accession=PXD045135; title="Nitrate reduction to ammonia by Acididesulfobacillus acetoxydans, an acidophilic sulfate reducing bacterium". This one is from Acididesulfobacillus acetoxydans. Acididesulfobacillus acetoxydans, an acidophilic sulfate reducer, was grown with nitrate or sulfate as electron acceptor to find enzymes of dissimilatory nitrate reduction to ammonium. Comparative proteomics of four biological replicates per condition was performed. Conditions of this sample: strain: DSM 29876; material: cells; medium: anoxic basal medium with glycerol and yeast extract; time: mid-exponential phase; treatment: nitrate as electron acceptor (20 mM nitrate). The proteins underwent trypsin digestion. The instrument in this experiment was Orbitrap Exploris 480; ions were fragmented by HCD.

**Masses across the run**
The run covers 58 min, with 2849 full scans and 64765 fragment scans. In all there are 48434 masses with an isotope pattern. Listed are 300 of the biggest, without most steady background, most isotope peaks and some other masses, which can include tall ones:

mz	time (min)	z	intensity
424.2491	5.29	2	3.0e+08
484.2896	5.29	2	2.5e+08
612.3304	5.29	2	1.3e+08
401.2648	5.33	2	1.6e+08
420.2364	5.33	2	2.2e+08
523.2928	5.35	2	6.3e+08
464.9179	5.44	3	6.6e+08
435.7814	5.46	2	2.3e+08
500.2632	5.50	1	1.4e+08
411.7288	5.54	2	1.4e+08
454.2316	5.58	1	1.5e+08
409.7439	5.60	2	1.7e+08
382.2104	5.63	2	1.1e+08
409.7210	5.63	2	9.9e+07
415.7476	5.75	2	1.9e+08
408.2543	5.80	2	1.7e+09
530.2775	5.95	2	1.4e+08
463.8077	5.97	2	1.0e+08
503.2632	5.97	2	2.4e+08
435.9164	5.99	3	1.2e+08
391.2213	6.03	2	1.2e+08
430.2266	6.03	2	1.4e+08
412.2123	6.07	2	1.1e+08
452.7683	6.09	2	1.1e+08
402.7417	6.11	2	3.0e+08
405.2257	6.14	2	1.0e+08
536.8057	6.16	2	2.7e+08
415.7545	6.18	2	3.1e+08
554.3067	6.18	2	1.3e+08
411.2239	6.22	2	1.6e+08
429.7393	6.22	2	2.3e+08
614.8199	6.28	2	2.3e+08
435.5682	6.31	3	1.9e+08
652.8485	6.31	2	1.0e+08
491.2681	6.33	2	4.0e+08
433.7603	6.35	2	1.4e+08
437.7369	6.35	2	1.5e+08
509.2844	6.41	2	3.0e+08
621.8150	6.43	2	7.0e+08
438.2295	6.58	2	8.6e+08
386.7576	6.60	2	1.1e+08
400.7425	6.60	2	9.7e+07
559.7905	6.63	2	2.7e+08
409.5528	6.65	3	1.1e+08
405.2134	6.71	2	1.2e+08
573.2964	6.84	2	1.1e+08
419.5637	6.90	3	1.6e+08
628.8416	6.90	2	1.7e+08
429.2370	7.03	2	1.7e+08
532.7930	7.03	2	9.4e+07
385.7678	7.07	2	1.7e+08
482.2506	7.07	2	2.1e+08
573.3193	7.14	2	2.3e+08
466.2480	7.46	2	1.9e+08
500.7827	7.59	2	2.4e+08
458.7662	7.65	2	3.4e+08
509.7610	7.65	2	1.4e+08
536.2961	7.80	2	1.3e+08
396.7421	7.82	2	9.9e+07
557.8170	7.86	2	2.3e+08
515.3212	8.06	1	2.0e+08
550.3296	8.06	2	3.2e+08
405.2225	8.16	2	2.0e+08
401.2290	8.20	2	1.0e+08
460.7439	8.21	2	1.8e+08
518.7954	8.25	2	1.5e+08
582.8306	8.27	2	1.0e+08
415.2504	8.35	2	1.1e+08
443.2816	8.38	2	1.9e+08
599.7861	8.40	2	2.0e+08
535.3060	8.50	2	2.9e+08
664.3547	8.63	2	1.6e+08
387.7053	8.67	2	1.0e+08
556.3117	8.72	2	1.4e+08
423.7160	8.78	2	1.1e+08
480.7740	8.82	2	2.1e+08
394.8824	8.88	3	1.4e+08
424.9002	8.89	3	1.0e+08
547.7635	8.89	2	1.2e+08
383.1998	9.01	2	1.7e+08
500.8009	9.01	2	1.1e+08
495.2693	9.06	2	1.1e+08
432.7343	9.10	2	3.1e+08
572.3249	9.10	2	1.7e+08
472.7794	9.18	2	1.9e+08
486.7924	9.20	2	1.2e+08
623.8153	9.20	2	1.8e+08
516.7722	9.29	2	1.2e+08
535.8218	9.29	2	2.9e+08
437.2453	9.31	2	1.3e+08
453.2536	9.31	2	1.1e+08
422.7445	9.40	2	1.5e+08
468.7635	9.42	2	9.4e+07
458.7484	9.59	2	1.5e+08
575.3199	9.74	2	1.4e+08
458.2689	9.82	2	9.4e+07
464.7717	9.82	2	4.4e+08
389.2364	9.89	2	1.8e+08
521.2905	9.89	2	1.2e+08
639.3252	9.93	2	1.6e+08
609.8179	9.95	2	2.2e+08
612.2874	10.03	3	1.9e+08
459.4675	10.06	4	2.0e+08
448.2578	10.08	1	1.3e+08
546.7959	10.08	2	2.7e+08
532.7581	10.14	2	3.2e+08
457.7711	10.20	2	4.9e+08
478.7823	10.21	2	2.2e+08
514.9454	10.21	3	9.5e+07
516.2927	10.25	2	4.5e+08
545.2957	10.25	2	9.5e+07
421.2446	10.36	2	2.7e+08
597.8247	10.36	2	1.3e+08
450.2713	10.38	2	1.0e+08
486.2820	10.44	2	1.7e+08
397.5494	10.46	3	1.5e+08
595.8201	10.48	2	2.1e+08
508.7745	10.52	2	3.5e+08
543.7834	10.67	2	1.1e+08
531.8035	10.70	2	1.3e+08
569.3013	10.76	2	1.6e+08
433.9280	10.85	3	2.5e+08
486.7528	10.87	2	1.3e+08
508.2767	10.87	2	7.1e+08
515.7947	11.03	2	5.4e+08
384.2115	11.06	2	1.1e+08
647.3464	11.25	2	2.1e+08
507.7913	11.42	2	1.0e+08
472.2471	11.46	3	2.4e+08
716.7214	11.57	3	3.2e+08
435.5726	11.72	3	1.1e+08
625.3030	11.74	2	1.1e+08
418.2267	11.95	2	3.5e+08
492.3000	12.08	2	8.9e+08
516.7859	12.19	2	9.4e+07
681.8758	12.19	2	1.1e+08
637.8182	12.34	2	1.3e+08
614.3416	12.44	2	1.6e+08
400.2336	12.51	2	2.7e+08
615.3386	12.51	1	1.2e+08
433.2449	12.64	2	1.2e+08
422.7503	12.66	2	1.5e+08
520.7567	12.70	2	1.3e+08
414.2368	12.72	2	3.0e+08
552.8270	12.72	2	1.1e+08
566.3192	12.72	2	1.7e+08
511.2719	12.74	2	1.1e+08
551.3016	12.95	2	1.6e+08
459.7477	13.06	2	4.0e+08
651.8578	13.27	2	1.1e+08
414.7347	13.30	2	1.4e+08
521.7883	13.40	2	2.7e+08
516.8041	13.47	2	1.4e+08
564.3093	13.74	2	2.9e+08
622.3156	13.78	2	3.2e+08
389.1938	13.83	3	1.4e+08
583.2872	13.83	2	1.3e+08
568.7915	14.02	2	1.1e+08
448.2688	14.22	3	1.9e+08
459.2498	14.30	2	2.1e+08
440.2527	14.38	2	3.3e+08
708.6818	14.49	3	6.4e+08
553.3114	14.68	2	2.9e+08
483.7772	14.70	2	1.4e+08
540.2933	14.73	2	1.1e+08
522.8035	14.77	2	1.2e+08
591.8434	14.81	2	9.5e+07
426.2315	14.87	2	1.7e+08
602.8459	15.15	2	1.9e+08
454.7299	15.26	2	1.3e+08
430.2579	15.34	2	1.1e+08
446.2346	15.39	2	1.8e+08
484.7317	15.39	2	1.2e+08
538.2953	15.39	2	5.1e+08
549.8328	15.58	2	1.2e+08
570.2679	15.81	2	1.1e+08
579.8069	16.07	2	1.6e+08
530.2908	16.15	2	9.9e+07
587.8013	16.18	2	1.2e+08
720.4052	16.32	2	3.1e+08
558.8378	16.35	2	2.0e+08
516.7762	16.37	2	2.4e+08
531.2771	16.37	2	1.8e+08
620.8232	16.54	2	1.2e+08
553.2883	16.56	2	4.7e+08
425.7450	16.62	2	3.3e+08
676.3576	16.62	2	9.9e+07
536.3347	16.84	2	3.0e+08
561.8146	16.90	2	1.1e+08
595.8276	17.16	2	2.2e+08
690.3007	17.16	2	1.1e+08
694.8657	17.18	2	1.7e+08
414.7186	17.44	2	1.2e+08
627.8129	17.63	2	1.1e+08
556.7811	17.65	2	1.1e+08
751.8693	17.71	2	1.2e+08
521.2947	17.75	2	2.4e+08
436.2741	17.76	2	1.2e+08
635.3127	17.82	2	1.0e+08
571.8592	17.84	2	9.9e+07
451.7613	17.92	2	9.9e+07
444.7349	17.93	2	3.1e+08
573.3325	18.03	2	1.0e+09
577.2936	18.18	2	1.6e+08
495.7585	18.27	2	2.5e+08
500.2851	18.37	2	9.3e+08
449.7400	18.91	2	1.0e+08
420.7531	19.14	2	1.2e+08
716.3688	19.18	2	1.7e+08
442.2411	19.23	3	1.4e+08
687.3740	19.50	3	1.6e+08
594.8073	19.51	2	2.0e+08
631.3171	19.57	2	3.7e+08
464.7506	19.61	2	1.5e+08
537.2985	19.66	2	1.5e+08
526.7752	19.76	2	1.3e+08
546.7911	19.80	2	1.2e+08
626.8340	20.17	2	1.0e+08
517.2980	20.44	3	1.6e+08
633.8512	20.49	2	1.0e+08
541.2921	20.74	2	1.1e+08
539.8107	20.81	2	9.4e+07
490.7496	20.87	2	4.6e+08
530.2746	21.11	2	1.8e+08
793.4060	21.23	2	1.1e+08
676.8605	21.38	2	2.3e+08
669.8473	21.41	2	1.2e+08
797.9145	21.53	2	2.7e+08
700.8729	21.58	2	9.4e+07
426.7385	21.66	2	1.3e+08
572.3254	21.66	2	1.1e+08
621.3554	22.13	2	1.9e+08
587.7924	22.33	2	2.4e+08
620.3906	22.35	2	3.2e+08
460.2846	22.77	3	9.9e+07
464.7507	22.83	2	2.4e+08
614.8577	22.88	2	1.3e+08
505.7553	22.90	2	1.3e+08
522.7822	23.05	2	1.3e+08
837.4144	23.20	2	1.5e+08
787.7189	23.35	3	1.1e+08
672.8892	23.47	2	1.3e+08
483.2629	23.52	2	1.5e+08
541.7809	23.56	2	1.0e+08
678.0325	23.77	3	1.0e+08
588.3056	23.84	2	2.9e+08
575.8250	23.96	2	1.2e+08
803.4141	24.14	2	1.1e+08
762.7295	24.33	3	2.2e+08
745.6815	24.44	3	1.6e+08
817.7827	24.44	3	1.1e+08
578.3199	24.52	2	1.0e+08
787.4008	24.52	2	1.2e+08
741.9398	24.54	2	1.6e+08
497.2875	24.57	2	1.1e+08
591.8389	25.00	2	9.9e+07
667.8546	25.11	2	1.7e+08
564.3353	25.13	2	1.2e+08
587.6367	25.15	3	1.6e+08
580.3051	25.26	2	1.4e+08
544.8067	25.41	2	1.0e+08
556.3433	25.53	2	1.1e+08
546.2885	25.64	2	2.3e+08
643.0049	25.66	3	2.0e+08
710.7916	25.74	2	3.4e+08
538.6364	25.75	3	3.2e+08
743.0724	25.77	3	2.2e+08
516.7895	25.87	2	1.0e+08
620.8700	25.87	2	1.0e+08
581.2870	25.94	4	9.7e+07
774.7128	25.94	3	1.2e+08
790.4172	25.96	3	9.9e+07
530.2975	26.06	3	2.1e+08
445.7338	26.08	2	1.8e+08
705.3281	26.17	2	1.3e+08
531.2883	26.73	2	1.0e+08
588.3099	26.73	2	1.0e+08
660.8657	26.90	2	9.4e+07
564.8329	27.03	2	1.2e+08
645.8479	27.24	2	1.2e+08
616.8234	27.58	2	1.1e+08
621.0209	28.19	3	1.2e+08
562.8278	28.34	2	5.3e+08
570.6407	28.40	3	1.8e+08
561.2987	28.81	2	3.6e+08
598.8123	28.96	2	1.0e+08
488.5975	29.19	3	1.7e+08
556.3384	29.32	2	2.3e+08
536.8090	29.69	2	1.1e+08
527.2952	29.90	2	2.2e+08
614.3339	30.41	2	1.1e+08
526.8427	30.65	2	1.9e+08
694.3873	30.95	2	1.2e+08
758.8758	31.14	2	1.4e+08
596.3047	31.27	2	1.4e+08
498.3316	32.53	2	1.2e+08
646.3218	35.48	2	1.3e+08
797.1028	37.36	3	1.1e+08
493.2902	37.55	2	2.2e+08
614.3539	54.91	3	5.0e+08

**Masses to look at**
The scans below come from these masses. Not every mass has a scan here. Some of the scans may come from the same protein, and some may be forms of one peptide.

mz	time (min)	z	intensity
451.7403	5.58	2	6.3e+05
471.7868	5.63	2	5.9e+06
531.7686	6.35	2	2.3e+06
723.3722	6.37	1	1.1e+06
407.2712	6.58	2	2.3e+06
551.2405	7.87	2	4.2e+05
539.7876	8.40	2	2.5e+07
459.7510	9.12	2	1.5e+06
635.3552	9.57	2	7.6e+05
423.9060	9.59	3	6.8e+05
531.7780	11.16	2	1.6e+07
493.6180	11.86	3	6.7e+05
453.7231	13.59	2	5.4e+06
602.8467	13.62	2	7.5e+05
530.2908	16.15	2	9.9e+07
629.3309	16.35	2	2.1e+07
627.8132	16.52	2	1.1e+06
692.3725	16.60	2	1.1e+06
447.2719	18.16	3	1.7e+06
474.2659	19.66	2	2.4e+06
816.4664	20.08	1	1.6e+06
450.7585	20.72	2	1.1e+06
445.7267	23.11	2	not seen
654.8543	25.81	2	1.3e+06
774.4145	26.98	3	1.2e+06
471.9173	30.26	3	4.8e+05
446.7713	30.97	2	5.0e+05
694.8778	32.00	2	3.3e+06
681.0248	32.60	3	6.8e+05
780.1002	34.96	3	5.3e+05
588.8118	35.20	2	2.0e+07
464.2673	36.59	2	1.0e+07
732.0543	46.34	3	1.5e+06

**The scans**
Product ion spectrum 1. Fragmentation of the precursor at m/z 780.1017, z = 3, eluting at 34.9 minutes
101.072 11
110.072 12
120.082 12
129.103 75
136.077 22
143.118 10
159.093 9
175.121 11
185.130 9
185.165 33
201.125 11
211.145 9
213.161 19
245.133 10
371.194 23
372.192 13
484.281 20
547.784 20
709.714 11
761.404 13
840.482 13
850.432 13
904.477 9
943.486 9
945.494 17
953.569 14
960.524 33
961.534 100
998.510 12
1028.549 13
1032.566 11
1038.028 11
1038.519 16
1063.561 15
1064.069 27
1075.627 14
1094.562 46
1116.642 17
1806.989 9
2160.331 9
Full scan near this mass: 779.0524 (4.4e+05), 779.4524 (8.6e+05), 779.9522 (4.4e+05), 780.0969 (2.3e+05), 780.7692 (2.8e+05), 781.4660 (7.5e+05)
Peak assignments: 120.082 immonium F; 129.103 y1-H2O; 136.077 immonium Y; 185.165 a2; 213.161 b2; 372.192 y3-H2O; 547.784 y9++; 840.482 b8; 850.432 y7; 953.569 b9; 1063.561 y18++; 1064.069 y18++ isotope; 1094.562 y9; 1116.642 b10
Call: LVAGLKEEIYKPFALFEENK
Estimated confidence: 90%

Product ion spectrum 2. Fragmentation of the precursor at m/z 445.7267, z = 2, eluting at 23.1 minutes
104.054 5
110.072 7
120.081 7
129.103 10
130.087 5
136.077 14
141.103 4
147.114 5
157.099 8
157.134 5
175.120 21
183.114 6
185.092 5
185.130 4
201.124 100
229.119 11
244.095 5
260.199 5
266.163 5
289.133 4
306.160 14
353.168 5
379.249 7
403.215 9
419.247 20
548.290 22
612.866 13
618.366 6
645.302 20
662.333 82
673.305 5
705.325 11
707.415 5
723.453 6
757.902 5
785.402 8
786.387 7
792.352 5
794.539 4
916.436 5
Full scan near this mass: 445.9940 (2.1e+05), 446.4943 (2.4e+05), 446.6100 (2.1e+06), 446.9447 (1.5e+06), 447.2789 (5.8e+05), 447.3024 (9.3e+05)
Peak assignments: 104.054 immonium M; 175.120 y1; 201.124 a2; 229.119 b2; 244.095 internal NE; 289.133 y2-NH3; 306.160 y2; 419.247 y3; 548.290 y4; 645.302 y5-NH3; 662.333 y5
Call: DLNELMR
Estimated confidence: 99%

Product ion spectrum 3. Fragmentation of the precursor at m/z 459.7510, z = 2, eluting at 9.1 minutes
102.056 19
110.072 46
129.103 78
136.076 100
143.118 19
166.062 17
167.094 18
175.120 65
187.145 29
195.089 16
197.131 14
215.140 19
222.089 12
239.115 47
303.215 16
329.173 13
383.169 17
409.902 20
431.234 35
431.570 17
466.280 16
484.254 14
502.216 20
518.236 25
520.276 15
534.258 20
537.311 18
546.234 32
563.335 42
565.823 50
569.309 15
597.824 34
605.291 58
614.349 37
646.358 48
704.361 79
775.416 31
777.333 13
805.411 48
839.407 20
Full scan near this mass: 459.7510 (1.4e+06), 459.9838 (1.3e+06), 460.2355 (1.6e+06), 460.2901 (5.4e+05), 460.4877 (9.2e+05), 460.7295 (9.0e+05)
Peak assignments: 102.056 immonium E; 175.120 y1; 187.145 a2; 197.131 b2-H2O; 215.140 b2; 534.258 y4; 605.291 y5; 704.361 y6; 805.411 y7
Call: ITVAEETR
Estimated confidence: 99%
Probable co-eluting peptide: THSGYPGGLKEM(+15.99)PYKR (4+), giving 239.115 b2; 303.215 y2; 383.169 b4; 466.280 y3; 546.234 b5; 563.335 y4; 839.407 y6

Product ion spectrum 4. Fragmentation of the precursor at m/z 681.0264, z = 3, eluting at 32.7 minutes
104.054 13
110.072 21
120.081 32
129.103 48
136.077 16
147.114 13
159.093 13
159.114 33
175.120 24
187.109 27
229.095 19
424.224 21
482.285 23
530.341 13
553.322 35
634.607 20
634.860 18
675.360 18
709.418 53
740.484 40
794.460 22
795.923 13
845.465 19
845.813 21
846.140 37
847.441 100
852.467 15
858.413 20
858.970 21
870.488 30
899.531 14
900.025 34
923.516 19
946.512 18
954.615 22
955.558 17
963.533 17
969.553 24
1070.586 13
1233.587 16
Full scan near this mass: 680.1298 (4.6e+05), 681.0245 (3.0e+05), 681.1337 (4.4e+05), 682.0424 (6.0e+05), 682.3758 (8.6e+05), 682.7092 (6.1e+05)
Peak assignments: 104.054 immonium M; 110.072 immonium H; 120.081 immonium F; 175.120 y1; 482.285 y4; 553.322 y5; 709.418 y7; 923.516 y9; 1070.586 y10; 1233.587 b11
Call: FMGHGVQTLFDVGVAGLHR
Estimated confidence: 90%

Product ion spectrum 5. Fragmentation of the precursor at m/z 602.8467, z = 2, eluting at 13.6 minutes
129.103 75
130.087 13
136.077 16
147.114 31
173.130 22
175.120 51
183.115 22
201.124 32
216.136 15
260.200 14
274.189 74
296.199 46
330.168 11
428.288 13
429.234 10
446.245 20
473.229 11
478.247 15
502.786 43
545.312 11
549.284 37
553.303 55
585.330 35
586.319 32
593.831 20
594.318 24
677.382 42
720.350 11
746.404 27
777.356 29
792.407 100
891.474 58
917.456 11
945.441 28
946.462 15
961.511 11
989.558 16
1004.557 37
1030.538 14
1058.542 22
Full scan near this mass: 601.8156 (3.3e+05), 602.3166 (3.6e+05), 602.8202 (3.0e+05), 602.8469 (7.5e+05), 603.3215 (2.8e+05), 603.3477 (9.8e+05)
Peak assignments: 173.130 a2; 175.120 y1; 183.115 b2-H2O; 201.124 b2; 296.199 b3-H2O; 429.234 internal TLVD; 446.245 y8++; 478.247 y4; 502.786 y9++; 549.284 y5; 553.303 y10++; 593.831 prec-H2O++; 594.318 prec-NH3++; 677.382 y6; 792.407 y7; 891.474 y8; 1004.557 y9
Call: VTLVDKAAMTR
Estimated confidence: 99%

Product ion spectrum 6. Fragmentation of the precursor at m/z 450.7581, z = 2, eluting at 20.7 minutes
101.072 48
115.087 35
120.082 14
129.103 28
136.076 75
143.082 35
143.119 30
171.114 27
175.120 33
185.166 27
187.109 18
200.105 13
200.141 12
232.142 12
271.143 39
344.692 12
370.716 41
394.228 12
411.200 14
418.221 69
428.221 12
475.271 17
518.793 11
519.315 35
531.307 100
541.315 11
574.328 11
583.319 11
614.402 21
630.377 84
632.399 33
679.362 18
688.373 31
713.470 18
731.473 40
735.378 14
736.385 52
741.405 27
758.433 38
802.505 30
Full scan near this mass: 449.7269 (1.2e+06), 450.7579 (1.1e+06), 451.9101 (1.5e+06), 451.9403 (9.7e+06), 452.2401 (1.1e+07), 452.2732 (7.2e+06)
Peak assignments: 101.072 immonium Q; 115.087 a2; 143.082 b2; 175.120 y1; 271.143 b3; 418.221 y3; 531.307 y4; 630.377 y5; 741.405 y6-NH3; 758.433 y6
Call: AAQVLGWR
Estimated confidence: 99%

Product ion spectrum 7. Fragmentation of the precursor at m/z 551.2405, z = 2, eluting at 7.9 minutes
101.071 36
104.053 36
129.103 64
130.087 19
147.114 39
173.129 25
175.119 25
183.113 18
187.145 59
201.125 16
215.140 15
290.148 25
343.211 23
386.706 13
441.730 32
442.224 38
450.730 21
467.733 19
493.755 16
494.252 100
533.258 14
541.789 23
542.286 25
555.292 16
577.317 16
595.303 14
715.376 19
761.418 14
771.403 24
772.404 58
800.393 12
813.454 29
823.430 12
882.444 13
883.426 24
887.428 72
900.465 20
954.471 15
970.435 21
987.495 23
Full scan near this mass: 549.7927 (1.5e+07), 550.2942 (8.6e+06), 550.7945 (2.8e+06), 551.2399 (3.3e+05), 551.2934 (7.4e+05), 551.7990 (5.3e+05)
Peak assignments: 104.053 immonium M; 129.103 y1-H2O; 130.087 y1-NH3; 147.114 y1; 970.435 y8
Call: MSDSYYAHK
Estimated confidence: 90%

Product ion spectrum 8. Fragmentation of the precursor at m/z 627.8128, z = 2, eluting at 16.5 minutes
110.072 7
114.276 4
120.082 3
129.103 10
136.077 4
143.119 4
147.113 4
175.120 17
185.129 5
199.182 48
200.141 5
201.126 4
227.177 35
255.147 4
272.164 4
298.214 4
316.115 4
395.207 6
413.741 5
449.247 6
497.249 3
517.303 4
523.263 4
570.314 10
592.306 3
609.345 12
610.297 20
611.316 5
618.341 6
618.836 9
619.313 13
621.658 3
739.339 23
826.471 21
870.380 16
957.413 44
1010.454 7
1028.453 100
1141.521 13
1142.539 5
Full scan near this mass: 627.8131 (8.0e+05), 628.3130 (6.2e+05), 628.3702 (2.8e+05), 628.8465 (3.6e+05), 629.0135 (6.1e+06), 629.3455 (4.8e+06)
Peak assignments: 136.077 immonium Y; 175.120 y1; 185.129 internal LA; 199.182 a2; 227.177 b2; 272.164 internal LAS; 298.214 b3; 395.207 y3; 523.263 y4; 610.297 y5; 739.339 y6; 870.380 y7; 957.413 y8; 1028.453 y9
Call: ILASMESQGYR
Estimated confidence: 99%

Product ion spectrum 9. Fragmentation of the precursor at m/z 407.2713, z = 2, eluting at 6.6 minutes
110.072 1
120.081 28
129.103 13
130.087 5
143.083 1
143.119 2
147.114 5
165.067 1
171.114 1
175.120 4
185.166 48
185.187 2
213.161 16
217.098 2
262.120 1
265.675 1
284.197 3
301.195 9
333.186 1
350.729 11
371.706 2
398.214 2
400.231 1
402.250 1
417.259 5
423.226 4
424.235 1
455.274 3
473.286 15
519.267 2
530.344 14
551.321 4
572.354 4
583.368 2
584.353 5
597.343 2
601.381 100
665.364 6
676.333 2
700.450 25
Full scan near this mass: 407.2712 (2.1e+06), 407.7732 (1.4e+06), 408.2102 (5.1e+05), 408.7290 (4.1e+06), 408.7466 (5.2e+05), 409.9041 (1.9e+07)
Peak assignments: 129.103 y1-H2O; 130.087 y1-NH3; 143.119 internal VA-CO; 147.114 y1; 171.114 internal VA; 185.166 a2; 213.161 b2; 265.675 y4++; 284.197 b3; 301.195 y5++; 350.729 y6++; 400.231 y3-NH3; 417.259 y3; 455.274 internal ALNR; 530.344 y4; 584.353 y5-NH3; 601.381 y5; 700.450 y6
Call: IVALNRK
Estimated confidence: 99%

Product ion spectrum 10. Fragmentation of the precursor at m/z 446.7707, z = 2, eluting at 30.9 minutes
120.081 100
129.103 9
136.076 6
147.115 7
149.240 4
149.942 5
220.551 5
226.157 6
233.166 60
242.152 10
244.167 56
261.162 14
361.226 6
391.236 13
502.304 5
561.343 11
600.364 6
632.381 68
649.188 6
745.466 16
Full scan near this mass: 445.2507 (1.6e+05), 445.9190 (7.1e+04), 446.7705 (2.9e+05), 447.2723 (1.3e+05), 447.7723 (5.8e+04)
Peak assignments: 120.081 immonium F; 129.103 y1-H2O; 147.115 y1; 226.157 y2-H2O; 233.166 a2; 242.152 internal LAG; 244.167 y2; 261.162 b2; 391.236 y3; 502.304 b5; 561.343 y5; 632.381 y6; 745.466 y7
Call: FLAGLFPK
Estimated confidence: 99%

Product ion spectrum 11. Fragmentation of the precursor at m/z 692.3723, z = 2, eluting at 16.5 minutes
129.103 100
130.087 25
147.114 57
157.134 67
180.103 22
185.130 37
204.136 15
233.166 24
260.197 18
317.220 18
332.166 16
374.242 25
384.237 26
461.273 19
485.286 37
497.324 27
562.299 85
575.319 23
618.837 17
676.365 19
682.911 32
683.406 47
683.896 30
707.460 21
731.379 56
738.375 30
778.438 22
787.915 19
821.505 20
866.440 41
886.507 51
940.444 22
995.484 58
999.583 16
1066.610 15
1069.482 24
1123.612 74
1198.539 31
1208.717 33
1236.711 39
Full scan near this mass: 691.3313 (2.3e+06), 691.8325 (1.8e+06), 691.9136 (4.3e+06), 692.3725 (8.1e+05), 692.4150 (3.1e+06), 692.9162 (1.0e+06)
Peak assignments: 233.166 a2; 562.299 y9++; 575.319 y5; 618.837 y10++; 738.375 y6; 866.440 y7; 995.484 y8
Call: FLKEQYTGLER
Estimated confidence: 99%
Probable co-eluting peptide: IGGRIPINTSGGLK (2+), giving 147.114 y1; 260.197 y2; 317.220 y3; 374.242 y4; 384.237 b4; 461.273 y5; 497.324 b5; 676.365 y7; 707.460 b7; 821.505 b8; 886.507 y9; 999.583 y10; 1066.610 b11; 1236.711 b13

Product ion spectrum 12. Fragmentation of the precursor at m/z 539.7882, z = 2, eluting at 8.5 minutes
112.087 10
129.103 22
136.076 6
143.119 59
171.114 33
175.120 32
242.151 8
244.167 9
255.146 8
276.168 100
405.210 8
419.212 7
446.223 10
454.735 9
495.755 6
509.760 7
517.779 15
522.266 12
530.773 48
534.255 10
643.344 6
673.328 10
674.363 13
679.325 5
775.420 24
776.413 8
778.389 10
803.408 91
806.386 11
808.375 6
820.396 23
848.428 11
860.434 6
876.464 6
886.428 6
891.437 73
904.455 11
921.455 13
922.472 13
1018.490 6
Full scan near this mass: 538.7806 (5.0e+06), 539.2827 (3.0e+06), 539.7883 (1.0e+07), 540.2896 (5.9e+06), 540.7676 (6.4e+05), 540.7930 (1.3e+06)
Peak assignments: 112.087 immonium R-NH3; 143.119 a2; 171.114 b2; 175.120 y1; 242.151 b3; 276.168 y2; 405.210 y3; 419.212 y6++; 446.223 y7-NH3++; 454.735 y7++; 495.755 y8-NH3++; 534.255 y4; 673.328 y5-NH3; 674.363 b6; 803.408 b7; 820.396 y6-NH3; 876.464 a8; 891.437 y7-NH3; 904.455 b8
Call: AVAFREETR
Estimated confidence: 99%

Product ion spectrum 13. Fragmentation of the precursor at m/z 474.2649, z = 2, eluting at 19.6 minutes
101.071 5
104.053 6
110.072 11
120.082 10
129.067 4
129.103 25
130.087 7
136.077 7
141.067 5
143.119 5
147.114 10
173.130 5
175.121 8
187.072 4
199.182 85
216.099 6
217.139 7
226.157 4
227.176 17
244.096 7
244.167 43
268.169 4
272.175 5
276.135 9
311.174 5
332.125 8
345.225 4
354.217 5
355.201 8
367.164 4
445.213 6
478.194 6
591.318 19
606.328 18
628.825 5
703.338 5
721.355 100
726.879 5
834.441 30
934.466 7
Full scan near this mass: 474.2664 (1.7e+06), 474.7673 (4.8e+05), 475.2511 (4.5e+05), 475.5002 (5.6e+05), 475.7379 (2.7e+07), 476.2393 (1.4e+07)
Peak assignments: 101.071 immonium Q; 120.082 immonium F; 129.103 y1-H2O; 130.087 y1-NH3; 147.114 y1; 199.182 a2; 226.157 y2-H2O; 227.176 b2; 244.167 y2; 276.135 internal FQ; 354.217 y3-H2O; 355.201 y3-NH3; 478.194 internal DSFQ; 606.328 y5; 703.338 y6-H2O; 721.355 y6; 834.441 y7
Call: LLDSFQPK
Estimated confidence: 99%

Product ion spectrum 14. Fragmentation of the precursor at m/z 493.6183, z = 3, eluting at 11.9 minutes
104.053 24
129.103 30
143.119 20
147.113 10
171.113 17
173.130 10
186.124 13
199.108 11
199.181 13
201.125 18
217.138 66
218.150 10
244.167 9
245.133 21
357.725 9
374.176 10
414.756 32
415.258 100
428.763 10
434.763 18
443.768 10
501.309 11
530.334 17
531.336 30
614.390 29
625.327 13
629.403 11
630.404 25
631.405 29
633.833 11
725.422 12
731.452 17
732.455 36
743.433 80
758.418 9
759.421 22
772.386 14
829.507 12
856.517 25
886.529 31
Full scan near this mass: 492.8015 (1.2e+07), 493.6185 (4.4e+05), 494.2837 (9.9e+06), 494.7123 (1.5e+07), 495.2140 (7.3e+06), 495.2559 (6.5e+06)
Peak assignments: 129.103 y1-H2O; 143.119 a2; 147.113 y1; 171.113 b2; 201.125 y2-NH3; 218.150 y2; 725.422 y6
Call: AVAQALEAEHLKAK
Estimated confidence: 90%
Probable co-eluting peptide: MLEIEKPK (2+), giving 244.167 y2; 245.133 b2; 374.176 b3; 614.390 y5; 743.433 y6; 856.517 y7

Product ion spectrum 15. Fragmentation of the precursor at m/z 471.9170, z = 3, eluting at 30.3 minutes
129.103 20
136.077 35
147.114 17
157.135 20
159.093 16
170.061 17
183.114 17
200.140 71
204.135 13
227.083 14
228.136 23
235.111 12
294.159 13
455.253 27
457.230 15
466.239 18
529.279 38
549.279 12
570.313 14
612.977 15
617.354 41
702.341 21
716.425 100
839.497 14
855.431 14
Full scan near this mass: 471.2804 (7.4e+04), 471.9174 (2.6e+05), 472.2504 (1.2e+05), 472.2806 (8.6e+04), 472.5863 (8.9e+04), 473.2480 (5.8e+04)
Peak assignments: 129.103 y1-H2O; 147.114 y1; 159.093 immonium W; 204.135 y2; 455.253 b7++; 466.239 prec-NH3+++; 529.279 y9++
Call: WGLPIWRGEDGK
Estimated confidence: 90%

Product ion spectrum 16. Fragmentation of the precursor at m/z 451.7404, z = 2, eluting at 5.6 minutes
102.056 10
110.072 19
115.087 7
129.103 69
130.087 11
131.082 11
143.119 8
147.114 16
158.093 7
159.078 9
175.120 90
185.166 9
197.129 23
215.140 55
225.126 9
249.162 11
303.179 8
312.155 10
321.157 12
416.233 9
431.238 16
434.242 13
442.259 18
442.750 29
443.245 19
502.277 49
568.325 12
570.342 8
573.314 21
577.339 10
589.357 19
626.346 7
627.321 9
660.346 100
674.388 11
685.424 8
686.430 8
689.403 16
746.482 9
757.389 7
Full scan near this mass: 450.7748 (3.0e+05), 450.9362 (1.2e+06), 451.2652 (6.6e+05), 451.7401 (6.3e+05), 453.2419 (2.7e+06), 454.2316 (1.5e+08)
Peak assignments: 102.056 a1; 131.082 internal SA-CO; 158.093 y1-NH3; 159.078 internal SA; 175.120 y1; 215.140 a2; 225.126 b2-H2O; 303.179 y2; 312.155 b3-H2O; 431.238 y3; 502.277 y4; 573.314 y5; 660.346 y6
Call: EISAAQQR
Estimated confidence: 99%

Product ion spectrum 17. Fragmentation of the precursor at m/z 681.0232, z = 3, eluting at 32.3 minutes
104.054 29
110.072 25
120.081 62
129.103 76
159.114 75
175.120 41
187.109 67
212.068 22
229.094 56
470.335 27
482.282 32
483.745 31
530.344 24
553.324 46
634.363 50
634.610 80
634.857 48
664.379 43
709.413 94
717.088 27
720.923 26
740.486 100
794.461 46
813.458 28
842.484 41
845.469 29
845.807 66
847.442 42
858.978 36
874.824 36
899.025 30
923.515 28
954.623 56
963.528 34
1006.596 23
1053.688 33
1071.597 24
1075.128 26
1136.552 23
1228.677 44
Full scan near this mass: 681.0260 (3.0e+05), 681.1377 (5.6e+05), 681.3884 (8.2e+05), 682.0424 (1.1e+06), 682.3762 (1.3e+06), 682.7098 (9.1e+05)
Same precursor as scan 4 and at about the same time. The peaks in common include that scan's y1, y4, y5, y7 and y9.
Peak assignments: 104.054 immonium M; 110.072 immonium H; 120.081 immonium F; 175.120 y1; 482.282 y4; 553.324 y5; 709.413 y7; 923.515 y9
Call: FMGHGVQTLFDVGVAGLHR
Estimated confidence: 90%

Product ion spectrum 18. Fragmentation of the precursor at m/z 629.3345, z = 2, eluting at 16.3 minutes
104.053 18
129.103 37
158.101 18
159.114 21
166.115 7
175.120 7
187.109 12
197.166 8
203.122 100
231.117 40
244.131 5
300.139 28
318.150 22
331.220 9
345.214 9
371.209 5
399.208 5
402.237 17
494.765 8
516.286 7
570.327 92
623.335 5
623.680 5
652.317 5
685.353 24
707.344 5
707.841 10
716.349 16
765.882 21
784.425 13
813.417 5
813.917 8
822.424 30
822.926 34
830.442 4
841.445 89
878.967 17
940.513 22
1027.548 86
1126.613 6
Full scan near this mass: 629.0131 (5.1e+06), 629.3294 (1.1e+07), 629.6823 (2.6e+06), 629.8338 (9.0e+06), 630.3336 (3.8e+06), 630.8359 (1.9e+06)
Peak assignments: 104.053 immonium M; 129.103 y1-H2O; 159.114 internal VS-CO; 187.109 internal VS; 203.122 a2; 231.117 b2; 244.131 internal SVG; 300.139 b3-H2O; 318.150 b3; 345.214 y3; 399.208 b4-H2O; 402.237 y4; 570.327 y6; 685.353 y7; 784.425 y8; 841.445 y9; 940.513 y10; 1027.548 y11; 1126.613 y12
Call: MVSVGVDPAGPTK
Estimated confidence: 99%

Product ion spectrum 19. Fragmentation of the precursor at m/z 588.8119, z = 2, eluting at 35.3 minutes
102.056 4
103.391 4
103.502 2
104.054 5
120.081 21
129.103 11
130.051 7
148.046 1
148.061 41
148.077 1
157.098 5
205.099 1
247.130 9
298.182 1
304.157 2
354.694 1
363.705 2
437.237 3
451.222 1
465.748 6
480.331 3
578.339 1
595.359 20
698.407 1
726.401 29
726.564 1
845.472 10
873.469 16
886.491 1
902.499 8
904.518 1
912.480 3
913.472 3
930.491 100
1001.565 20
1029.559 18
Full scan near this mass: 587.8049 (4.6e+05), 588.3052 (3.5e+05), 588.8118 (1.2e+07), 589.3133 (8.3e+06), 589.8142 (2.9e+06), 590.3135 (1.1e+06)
Peak assignments: 102.056 immonium E; 104.054 immonium M; 120.081 immonium F; 129.103 internal GV-CO; 130.051 y1-H2O; 148.061 y1; 157.098 internal GV; 205.099 internal FG; 247.130 y2; 298.182 b5++; 354.694 b6-H2O++; 363.705 b6++; 437.237 b7++; 451.222 y4; 465.748 b8++; 480.331 b4; 595.359 b5; 698.407 a6; 726.401 b6; 845.472 a7; 873.469 b7; 902.499 a8; 912.480 b8-H2O; 913.472 b8-NH3; 930.491 b8; 1001.565 a9; 1029.559 b9
Call: RPIIDMFGVE
Estimated confidence: 99%

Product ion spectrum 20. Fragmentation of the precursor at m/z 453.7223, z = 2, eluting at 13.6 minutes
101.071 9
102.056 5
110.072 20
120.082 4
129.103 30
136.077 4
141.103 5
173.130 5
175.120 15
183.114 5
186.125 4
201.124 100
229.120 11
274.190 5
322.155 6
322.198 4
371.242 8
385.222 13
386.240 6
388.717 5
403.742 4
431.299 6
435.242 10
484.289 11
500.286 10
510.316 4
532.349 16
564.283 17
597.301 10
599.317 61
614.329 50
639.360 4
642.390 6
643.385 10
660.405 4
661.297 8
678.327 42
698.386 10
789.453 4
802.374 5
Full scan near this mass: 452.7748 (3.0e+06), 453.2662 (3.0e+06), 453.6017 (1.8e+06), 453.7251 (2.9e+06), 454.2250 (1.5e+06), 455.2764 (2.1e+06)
Against scan 2, the neutral mass is about 15.99 Da heavier. Shared peaks include scan 2's b2 and y1. Moved by the same mass: scan 2's y2 to 322.155, y3 to 435.242, y4 to 564.283, y5 to 678.327.
Peak assignments: 102.056 immonium E; 175.120 y1; 201.124 a2; 229.120 b2; 322.155 y2; 371.242 y3-CH4SO; 435.242 y3; 500.286 y4-CH4SO; 564.283 y4; 614.329 y5-CH4SO; 661.297 y5-NH3; 678.327 y5
Call: DLNELM(+15.99)R
Estimated confidence: 99%
Probable co-eluting peptide: RIDVDVQTGKVK (3+), giving 385.222 b3; 431.299 y4; 484.289 b4; 532.349 y5; 599.317 b5; 660.405 y6; 698.386 b6

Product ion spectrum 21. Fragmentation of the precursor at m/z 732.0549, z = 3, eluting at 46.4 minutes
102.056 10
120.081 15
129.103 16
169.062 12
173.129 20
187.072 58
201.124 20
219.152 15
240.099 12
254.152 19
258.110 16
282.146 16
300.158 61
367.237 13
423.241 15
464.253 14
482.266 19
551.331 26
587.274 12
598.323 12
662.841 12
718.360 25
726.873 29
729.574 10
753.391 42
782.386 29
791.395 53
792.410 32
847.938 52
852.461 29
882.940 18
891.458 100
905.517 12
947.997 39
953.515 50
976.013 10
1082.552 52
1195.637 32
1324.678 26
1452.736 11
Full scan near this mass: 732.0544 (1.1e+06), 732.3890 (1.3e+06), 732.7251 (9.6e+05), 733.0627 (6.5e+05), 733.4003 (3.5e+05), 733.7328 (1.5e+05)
Peak assignments: 102.056 a1; 120.081 immonium F; 169.062 b2-H2O; 173.129 internal LS-CO; 187.072 b2; 201.124 internal LS; 240.099 internal EQ-H2O; 258.110 internal EQ; 282.146 b3-H2O; 300.158 b3; 423.241 y3; 482.266 b5-H2O; 551.331 y4; 598.323 y10++; 662.841 y11++; 718.360 y12-NH3++; 726.873 y12++; 753.391 y6; 782.386 y13-H2O++; 791.395 y13++; 847.938 y14++; 852.461 y7; 882.940 y15-NH3++; 891.458 y15++; 947.997 y16++; 953.515 y8; 1082.552 y9; 1195.637 y10; 1324.678 y11; 1452.736 y12
Call: EGLLSLEQELETVSDKFTR
Estimated confidence: 99%

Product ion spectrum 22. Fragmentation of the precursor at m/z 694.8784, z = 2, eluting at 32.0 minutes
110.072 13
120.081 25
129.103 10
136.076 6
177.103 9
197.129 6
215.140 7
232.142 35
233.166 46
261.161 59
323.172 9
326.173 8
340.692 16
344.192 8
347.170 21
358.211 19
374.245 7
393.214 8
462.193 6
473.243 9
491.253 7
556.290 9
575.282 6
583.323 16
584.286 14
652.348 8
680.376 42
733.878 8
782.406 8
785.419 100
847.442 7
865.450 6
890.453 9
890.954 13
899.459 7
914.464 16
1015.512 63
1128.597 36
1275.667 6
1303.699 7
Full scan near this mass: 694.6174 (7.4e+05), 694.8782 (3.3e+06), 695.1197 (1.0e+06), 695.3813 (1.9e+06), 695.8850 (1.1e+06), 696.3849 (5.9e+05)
Peak assignments: 120.081 immonium F; 197.129 internal IT-H2O; 215.140 internal IT; 232.142 y2; 233.166 a2; 261.161 b2; 347.170 y3; 374.245 b3; 393.214 y7++; 462.193 y4; 491.253 internal FITE; 556.290 y10-NH3++; 575.282 y5; 785.419 y7; 914.464 y8; 1015.512 y9; 1128.597 y10; 1275.667 y11
Call: IFITEPLLDN(+0.98)GR
Estimated confidence: 99%

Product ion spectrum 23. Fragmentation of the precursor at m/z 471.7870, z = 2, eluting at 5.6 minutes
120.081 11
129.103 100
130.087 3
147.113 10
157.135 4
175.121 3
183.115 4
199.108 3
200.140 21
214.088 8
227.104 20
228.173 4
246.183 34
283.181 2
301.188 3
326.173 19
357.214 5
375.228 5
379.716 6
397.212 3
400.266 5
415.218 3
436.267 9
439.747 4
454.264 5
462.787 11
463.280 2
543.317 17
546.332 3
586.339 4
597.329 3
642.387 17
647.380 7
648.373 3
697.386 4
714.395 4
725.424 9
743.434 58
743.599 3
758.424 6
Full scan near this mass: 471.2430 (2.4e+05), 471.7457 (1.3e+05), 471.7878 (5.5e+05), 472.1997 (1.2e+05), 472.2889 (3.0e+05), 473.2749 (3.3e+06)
Peak assignments: 129.103 y1-H2O; 130.087 y1-NH3; 147.113 y1; 183.115 b2-NH3; 199.108 internal PE-CO; 200.140 b2; 227.104 internal PE; 228.173 y2-H2O; 246.183 y2; 283.181 b3-H2O; 301.188 b3; 326.173 internal PEV; 357.214 y3-H2O; 375.228 y3; 397.212 internal VAPE; 436.267 y8++; 454.264 b5-NH3; 462.787 prec-H2O++; 543.317 y5; 642.387 y6; 697.386 b7; 725.424 y7-H2O; 743.434 y7
Call: AKTVAPEVK
Estimated confidence: 99%

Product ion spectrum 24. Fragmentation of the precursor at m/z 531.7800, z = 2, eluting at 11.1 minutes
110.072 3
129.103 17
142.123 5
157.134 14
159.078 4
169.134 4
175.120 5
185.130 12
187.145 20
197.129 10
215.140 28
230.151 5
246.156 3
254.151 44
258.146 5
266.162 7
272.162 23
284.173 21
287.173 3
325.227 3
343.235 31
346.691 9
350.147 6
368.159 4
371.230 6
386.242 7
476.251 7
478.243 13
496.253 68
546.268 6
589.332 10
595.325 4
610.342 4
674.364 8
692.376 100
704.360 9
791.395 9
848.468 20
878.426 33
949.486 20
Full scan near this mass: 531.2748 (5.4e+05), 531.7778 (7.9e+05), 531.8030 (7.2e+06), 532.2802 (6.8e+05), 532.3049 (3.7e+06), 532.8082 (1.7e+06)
Peak assignments: 157.134 a2; 175.120 y1; 185.130 b2; 246.156 y2; 254.151 b3-H2O; 272.162 b3; 476.251 y4; 589.332 y5; 704.360 y6; 791.395 y7; 878.426 y8
Call: LASSDITEAR
Estimated confidence: 99%
Probable co-eluting peptide: ITGVPVPDHK (2+), giving 215.140 b2; 284.173 y2; 371.230 b4; 496.253 y4; 595.325 y5; 692.376 y6; 848.468 y8

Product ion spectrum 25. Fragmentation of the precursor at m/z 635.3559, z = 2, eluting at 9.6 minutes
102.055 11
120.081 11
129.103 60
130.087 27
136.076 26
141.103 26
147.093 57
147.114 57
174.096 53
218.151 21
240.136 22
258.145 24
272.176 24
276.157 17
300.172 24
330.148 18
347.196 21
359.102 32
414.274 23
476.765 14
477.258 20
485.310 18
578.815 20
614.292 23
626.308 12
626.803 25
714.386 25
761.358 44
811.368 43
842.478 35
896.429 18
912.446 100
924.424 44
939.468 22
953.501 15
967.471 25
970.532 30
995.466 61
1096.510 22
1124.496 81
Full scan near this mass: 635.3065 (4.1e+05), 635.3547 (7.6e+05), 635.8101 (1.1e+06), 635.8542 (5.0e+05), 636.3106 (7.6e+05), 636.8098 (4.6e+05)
Peak assignments: 129.103 y1-H2O; 130.087 y1-NH3; 147.114 y1; 218.151 y2; 272.176 a2; 300.172 b2; 414.274 y4; 476.765 y9-H2O++; 477.258 y9-NH3++; 485.310 y5; 578.815 y10++; 714.386 y7; 842.478 y8; 953.501 b8; 970.532 y9
Call: LWQKNDAPVAK
Estimated confidence: 99%

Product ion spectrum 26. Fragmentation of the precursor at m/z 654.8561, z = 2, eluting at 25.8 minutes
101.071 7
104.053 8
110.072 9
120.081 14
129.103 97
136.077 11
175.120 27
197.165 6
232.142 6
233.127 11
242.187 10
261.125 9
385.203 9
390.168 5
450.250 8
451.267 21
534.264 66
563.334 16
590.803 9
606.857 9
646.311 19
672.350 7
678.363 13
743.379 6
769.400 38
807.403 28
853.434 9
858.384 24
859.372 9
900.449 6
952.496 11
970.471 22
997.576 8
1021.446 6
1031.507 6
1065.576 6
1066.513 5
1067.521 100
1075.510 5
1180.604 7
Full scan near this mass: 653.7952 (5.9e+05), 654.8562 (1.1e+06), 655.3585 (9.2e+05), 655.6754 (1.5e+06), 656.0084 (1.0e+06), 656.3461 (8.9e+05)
Peak assignments: 120.081 immonium F; 136.077 immonium Y; 175.120 y1; 242.187 b2; 261.125 internal PY; 390.168 internal PYE; 450.250 y4; 534.264 y9++; 563.334 y5; 590.803 y10++; 678.363 y6; 807.403 y7; 970.471 y8; 1067.521 y9; 1180.604 y10
Call: KLPYEDLGFAR
Estimated confidence: 99%
Probable co-eluting peptide: AFPEHSLAVIMPAQSNPR (3+), giving 672.350 y6; 769.400 y7; 952.496 b9; 1065.576 b10

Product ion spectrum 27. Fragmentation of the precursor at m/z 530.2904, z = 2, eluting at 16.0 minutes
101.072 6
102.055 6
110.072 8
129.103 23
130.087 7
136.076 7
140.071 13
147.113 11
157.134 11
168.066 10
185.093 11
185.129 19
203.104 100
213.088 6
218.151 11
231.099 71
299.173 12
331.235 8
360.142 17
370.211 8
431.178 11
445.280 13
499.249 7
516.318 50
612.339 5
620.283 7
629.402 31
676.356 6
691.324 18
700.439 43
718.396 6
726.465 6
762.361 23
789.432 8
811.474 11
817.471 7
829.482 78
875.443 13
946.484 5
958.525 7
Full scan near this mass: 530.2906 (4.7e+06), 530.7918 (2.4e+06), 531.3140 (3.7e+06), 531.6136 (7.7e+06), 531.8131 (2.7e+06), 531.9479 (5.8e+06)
Peak assignments: 102.055 immonium E; 129.103 y1-H2O; 130.087 y1-NH3; 147.113 y1; 157.134 internal AI-CO; 185.129 internal AI; 203.104 a2; 213.088 b2-H2O; 218.151 y2; 231.099 b2; 299.173 internal IAN; 331.235 y3; 360.142 b3; 370.211 internal AIAN; 431.178 b4; 445.280 y4; 516.318 y5; 629.402 y6; 700.439 y7; 811.474 y8-H2O; 829.482 y8; 958.525 y9
Call: TEEAIANLAK
Estimated confidence: 99%

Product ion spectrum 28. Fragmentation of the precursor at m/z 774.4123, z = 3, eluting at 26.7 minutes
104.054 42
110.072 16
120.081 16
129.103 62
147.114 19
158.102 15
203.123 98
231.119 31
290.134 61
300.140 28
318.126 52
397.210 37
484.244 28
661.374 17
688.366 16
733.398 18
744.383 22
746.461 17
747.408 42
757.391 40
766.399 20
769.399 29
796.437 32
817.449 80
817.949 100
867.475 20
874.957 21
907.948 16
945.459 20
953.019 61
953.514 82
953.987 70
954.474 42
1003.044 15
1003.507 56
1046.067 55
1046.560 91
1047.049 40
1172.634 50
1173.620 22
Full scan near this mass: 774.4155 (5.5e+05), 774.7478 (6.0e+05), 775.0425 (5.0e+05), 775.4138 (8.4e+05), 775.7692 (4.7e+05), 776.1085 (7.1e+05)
Peak assignments: 104.054 immonium M; 129.103 y1-H2O; 147.114 y1; 203.123 a2; 231.119 b2; 300.140 b3-H2O; 733.398 y14++; 769.399 b16-NH3++; 817.449 y16++; 817.949 y16++ isotope; 874.957 y17++; 953.019 y19++; 953.514 y19++ isotope; 1046.067 y21++; 1046.560 y21++ isotope
Call: MVSVGVDPAGPTKDVTYGSVTLK
Estimated confidence: 90%

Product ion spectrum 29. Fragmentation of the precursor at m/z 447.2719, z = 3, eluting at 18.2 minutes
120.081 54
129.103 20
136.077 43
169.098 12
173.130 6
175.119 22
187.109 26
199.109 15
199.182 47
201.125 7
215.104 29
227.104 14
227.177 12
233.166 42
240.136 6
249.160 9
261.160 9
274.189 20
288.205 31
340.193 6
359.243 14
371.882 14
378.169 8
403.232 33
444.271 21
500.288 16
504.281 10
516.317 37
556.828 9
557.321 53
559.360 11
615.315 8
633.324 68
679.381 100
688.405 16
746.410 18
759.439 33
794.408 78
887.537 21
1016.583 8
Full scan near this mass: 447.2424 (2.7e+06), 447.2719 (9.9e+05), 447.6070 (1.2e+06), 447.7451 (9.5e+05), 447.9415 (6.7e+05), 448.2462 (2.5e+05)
Peak assignments: 175.119 y1; 199.182 a2; 227.177 b2; 359.243 y3; 371.882 y10+++; 444.271 y8++; 557.321 y10++; 559.360 y5; 688.405 y6; 759.439 y7; 887.537 y8; 1016.583 y9
Call: LLPEKAETVLAR
Estimated confidence: 99%
Probable co-eluting peptide: VDYIEVR (2+), giving 215.104 b2; 274.189 y2; 378.169 b3; 403.232 y3; 516.317 y4; 679.381 y5; 794.408 y6

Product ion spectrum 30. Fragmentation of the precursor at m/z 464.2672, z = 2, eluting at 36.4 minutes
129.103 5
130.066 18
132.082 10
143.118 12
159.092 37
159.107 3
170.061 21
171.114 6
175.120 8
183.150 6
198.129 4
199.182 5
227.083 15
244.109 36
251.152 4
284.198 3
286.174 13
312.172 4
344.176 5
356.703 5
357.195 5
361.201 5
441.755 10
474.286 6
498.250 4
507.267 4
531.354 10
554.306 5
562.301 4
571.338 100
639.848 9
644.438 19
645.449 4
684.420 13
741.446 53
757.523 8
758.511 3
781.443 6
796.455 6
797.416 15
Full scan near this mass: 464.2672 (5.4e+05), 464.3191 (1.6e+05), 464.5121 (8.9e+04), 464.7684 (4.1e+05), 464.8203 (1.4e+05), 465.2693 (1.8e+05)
Peak assignments: 159.092 immonium W; 175.120 y1; 244.109 b2; 286.174 y4++; 344.176 y2-NH3; 357.195 b3; 361.201 y2; 474.286 y3; 571.338 y4; 684.420 y5; 741.446 y6
Call: WGLPIWR
Estimated confidence: 99%
Probable co-eluting peptide: GLILASLLK (2+), giving 171.114 b2; 284.198 b3; 531.354 y5; 644.438 y6; 757.523 y7

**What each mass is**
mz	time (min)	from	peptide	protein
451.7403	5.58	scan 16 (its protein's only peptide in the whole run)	EISAAQQR	Uncharacterized protein (A0A8S0WA63) (rests on one peptide)
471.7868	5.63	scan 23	AKTVAPEVK	Uncharacterized protein (A0A8S0XC10)
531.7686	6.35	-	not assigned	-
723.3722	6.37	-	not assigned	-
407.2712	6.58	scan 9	IVALNRK	Uncharacterized protein (A0A8S0XC10)
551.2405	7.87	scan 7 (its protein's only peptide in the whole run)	MSDSYYAHK	Cell wall-associated hydrolase, invasion-associated protein (A0A8S0X4X6) (rests on one peptide)
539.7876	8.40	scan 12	AVAFREETR	Adenylyl-sulfate reductase (A0A8S0XAH9)
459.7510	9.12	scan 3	ITVAEETR	nadA
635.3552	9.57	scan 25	LWQKNDAPVAK	Uncharacterized protein (A0A8S0XC10)
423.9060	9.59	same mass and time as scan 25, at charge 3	LWQKNDAPVAK	Uncharacterized protein (A0A8S0XC10)
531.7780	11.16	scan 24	LASSDITEAR	nadA
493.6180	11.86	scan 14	AVAQALEAEHLKAK	Beta-lactamase-like (A0A8S0X677)
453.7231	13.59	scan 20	DLNELM(+15.99)R	Adenylyl-sulfate reductase (A0A8S0XAH9)
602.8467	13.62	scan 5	VTLVDKAAMTR	Adenylyl-sulfate reductase (A0A8S0XAH9)
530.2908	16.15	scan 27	TEEAIANLAK	Adenylyl-sulfate reductase (A0A8S0XAH9)
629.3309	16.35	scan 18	MVSVGVDPAGPTK	Uncharacterized protein (A0A8S0XC10)
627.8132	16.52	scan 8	ILASMESQGYR	Glycoside hydrolase superfamily (A0A8S0WLB4)
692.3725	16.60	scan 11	FLKEQYTGLER	Beta-lactamase-like (A0A8S0X677)
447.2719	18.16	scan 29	LLPEKAETVLAR	5-(Carboxyamino)imidazole ribonucleotide mutase (A0A8S0XC17)
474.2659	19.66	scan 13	LLDSFQPK	Stage 0 sporulation protein A homolog (A0A8S0X633)
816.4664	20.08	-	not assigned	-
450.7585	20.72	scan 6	AAQVLGWR	HAD super (Sub IA) hydrolase, TIGR02254 (A0A8S0X4T5)
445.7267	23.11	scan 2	DLNELMR	Adenylyl-sulfate reductase (A0A8S0XAH9)
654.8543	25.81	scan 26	KLPYEDLGFAR	5-(Carboxyamino)imidazole ribonucleotide mutase (A0A8S0XC17)
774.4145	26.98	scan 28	MVSVGVDPAGPTKDVTYGSVTLK	Uncharacterized protein (A0A8S0XC10)
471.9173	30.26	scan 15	WGLPIWRGEDGK	Adenylyl-sulfate reductase (A0A8S0XAH9)
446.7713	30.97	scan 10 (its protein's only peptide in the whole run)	FLAGLFPK	Sporulation integral membrane protein YtvI (A0A8S0W4P4) (rests on one peptide)
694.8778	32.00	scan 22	IFITEPLLDN(+0.98)GR	Adenylyl-sulfate reductase (A0A8S0XAH9)
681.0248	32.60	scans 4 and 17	FMGHGVQTLFDVGVAGLHR	5-(Carboxyamino)imidazole ribonucleotide mutase (A0A8S0XC17)
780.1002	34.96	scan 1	LVAGLKEEIYKPFALFEENK	Adenylyl-sulfate reductase (A0A8S0XAH9)
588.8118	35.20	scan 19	RPIIDMFGVE	Adenylyl-sulfate reductase (A0A8S0XAH9)
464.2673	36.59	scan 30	WGLPIWR	Adenylyl-sulfate reductase (A0A8S0XAH9)
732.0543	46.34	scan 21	EGLLSLEQELETVSDKFTR	MotA/TolQ/ExbB proton channel family (A0A8S0WI96)

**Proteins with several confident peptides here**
- Scans 1, 2, 5, 12, 15, 19, 20, 22, 27 and 30: 9 peptides of Adenylyl-sulfate reductase (DEACI_0465, A0A8S0XAH9). These scans cover residues 41-51, 112-123, 160-171, 319-328, 467-486, 551-557, 574-582 and 620-629 of its 629 residues.
- Scans 3 and 24: 2 peptides of Quinolinate synthase (nadA, A0A8S0X3A6). These scans cover residues 184-193 and 288-295 of its 309 residues.
- Scans 4, 17, 26 and 29: 3 peptides of 5-(Carboxyamino)imidazole ribonucleotide mutase (DEACI_2546, A0A8S0XC17). These scans cover residues 29-39, 83-94 and 144-162 of its 255 residues.
- Scans 9, 18, 23, 25 and 28: 5 peptides of Uncharacterized protein (DEACI_2526, A0A8S0XC10). These scans cover residues 4-10 and 31-71 of its 187 residues.
- Scans 11 and 14: 2 peptides of Beta-lactamase-like (DEACI_1958, A0A8S0X677). These scans cover residues 44-57 and 74-84 of its 298 residues.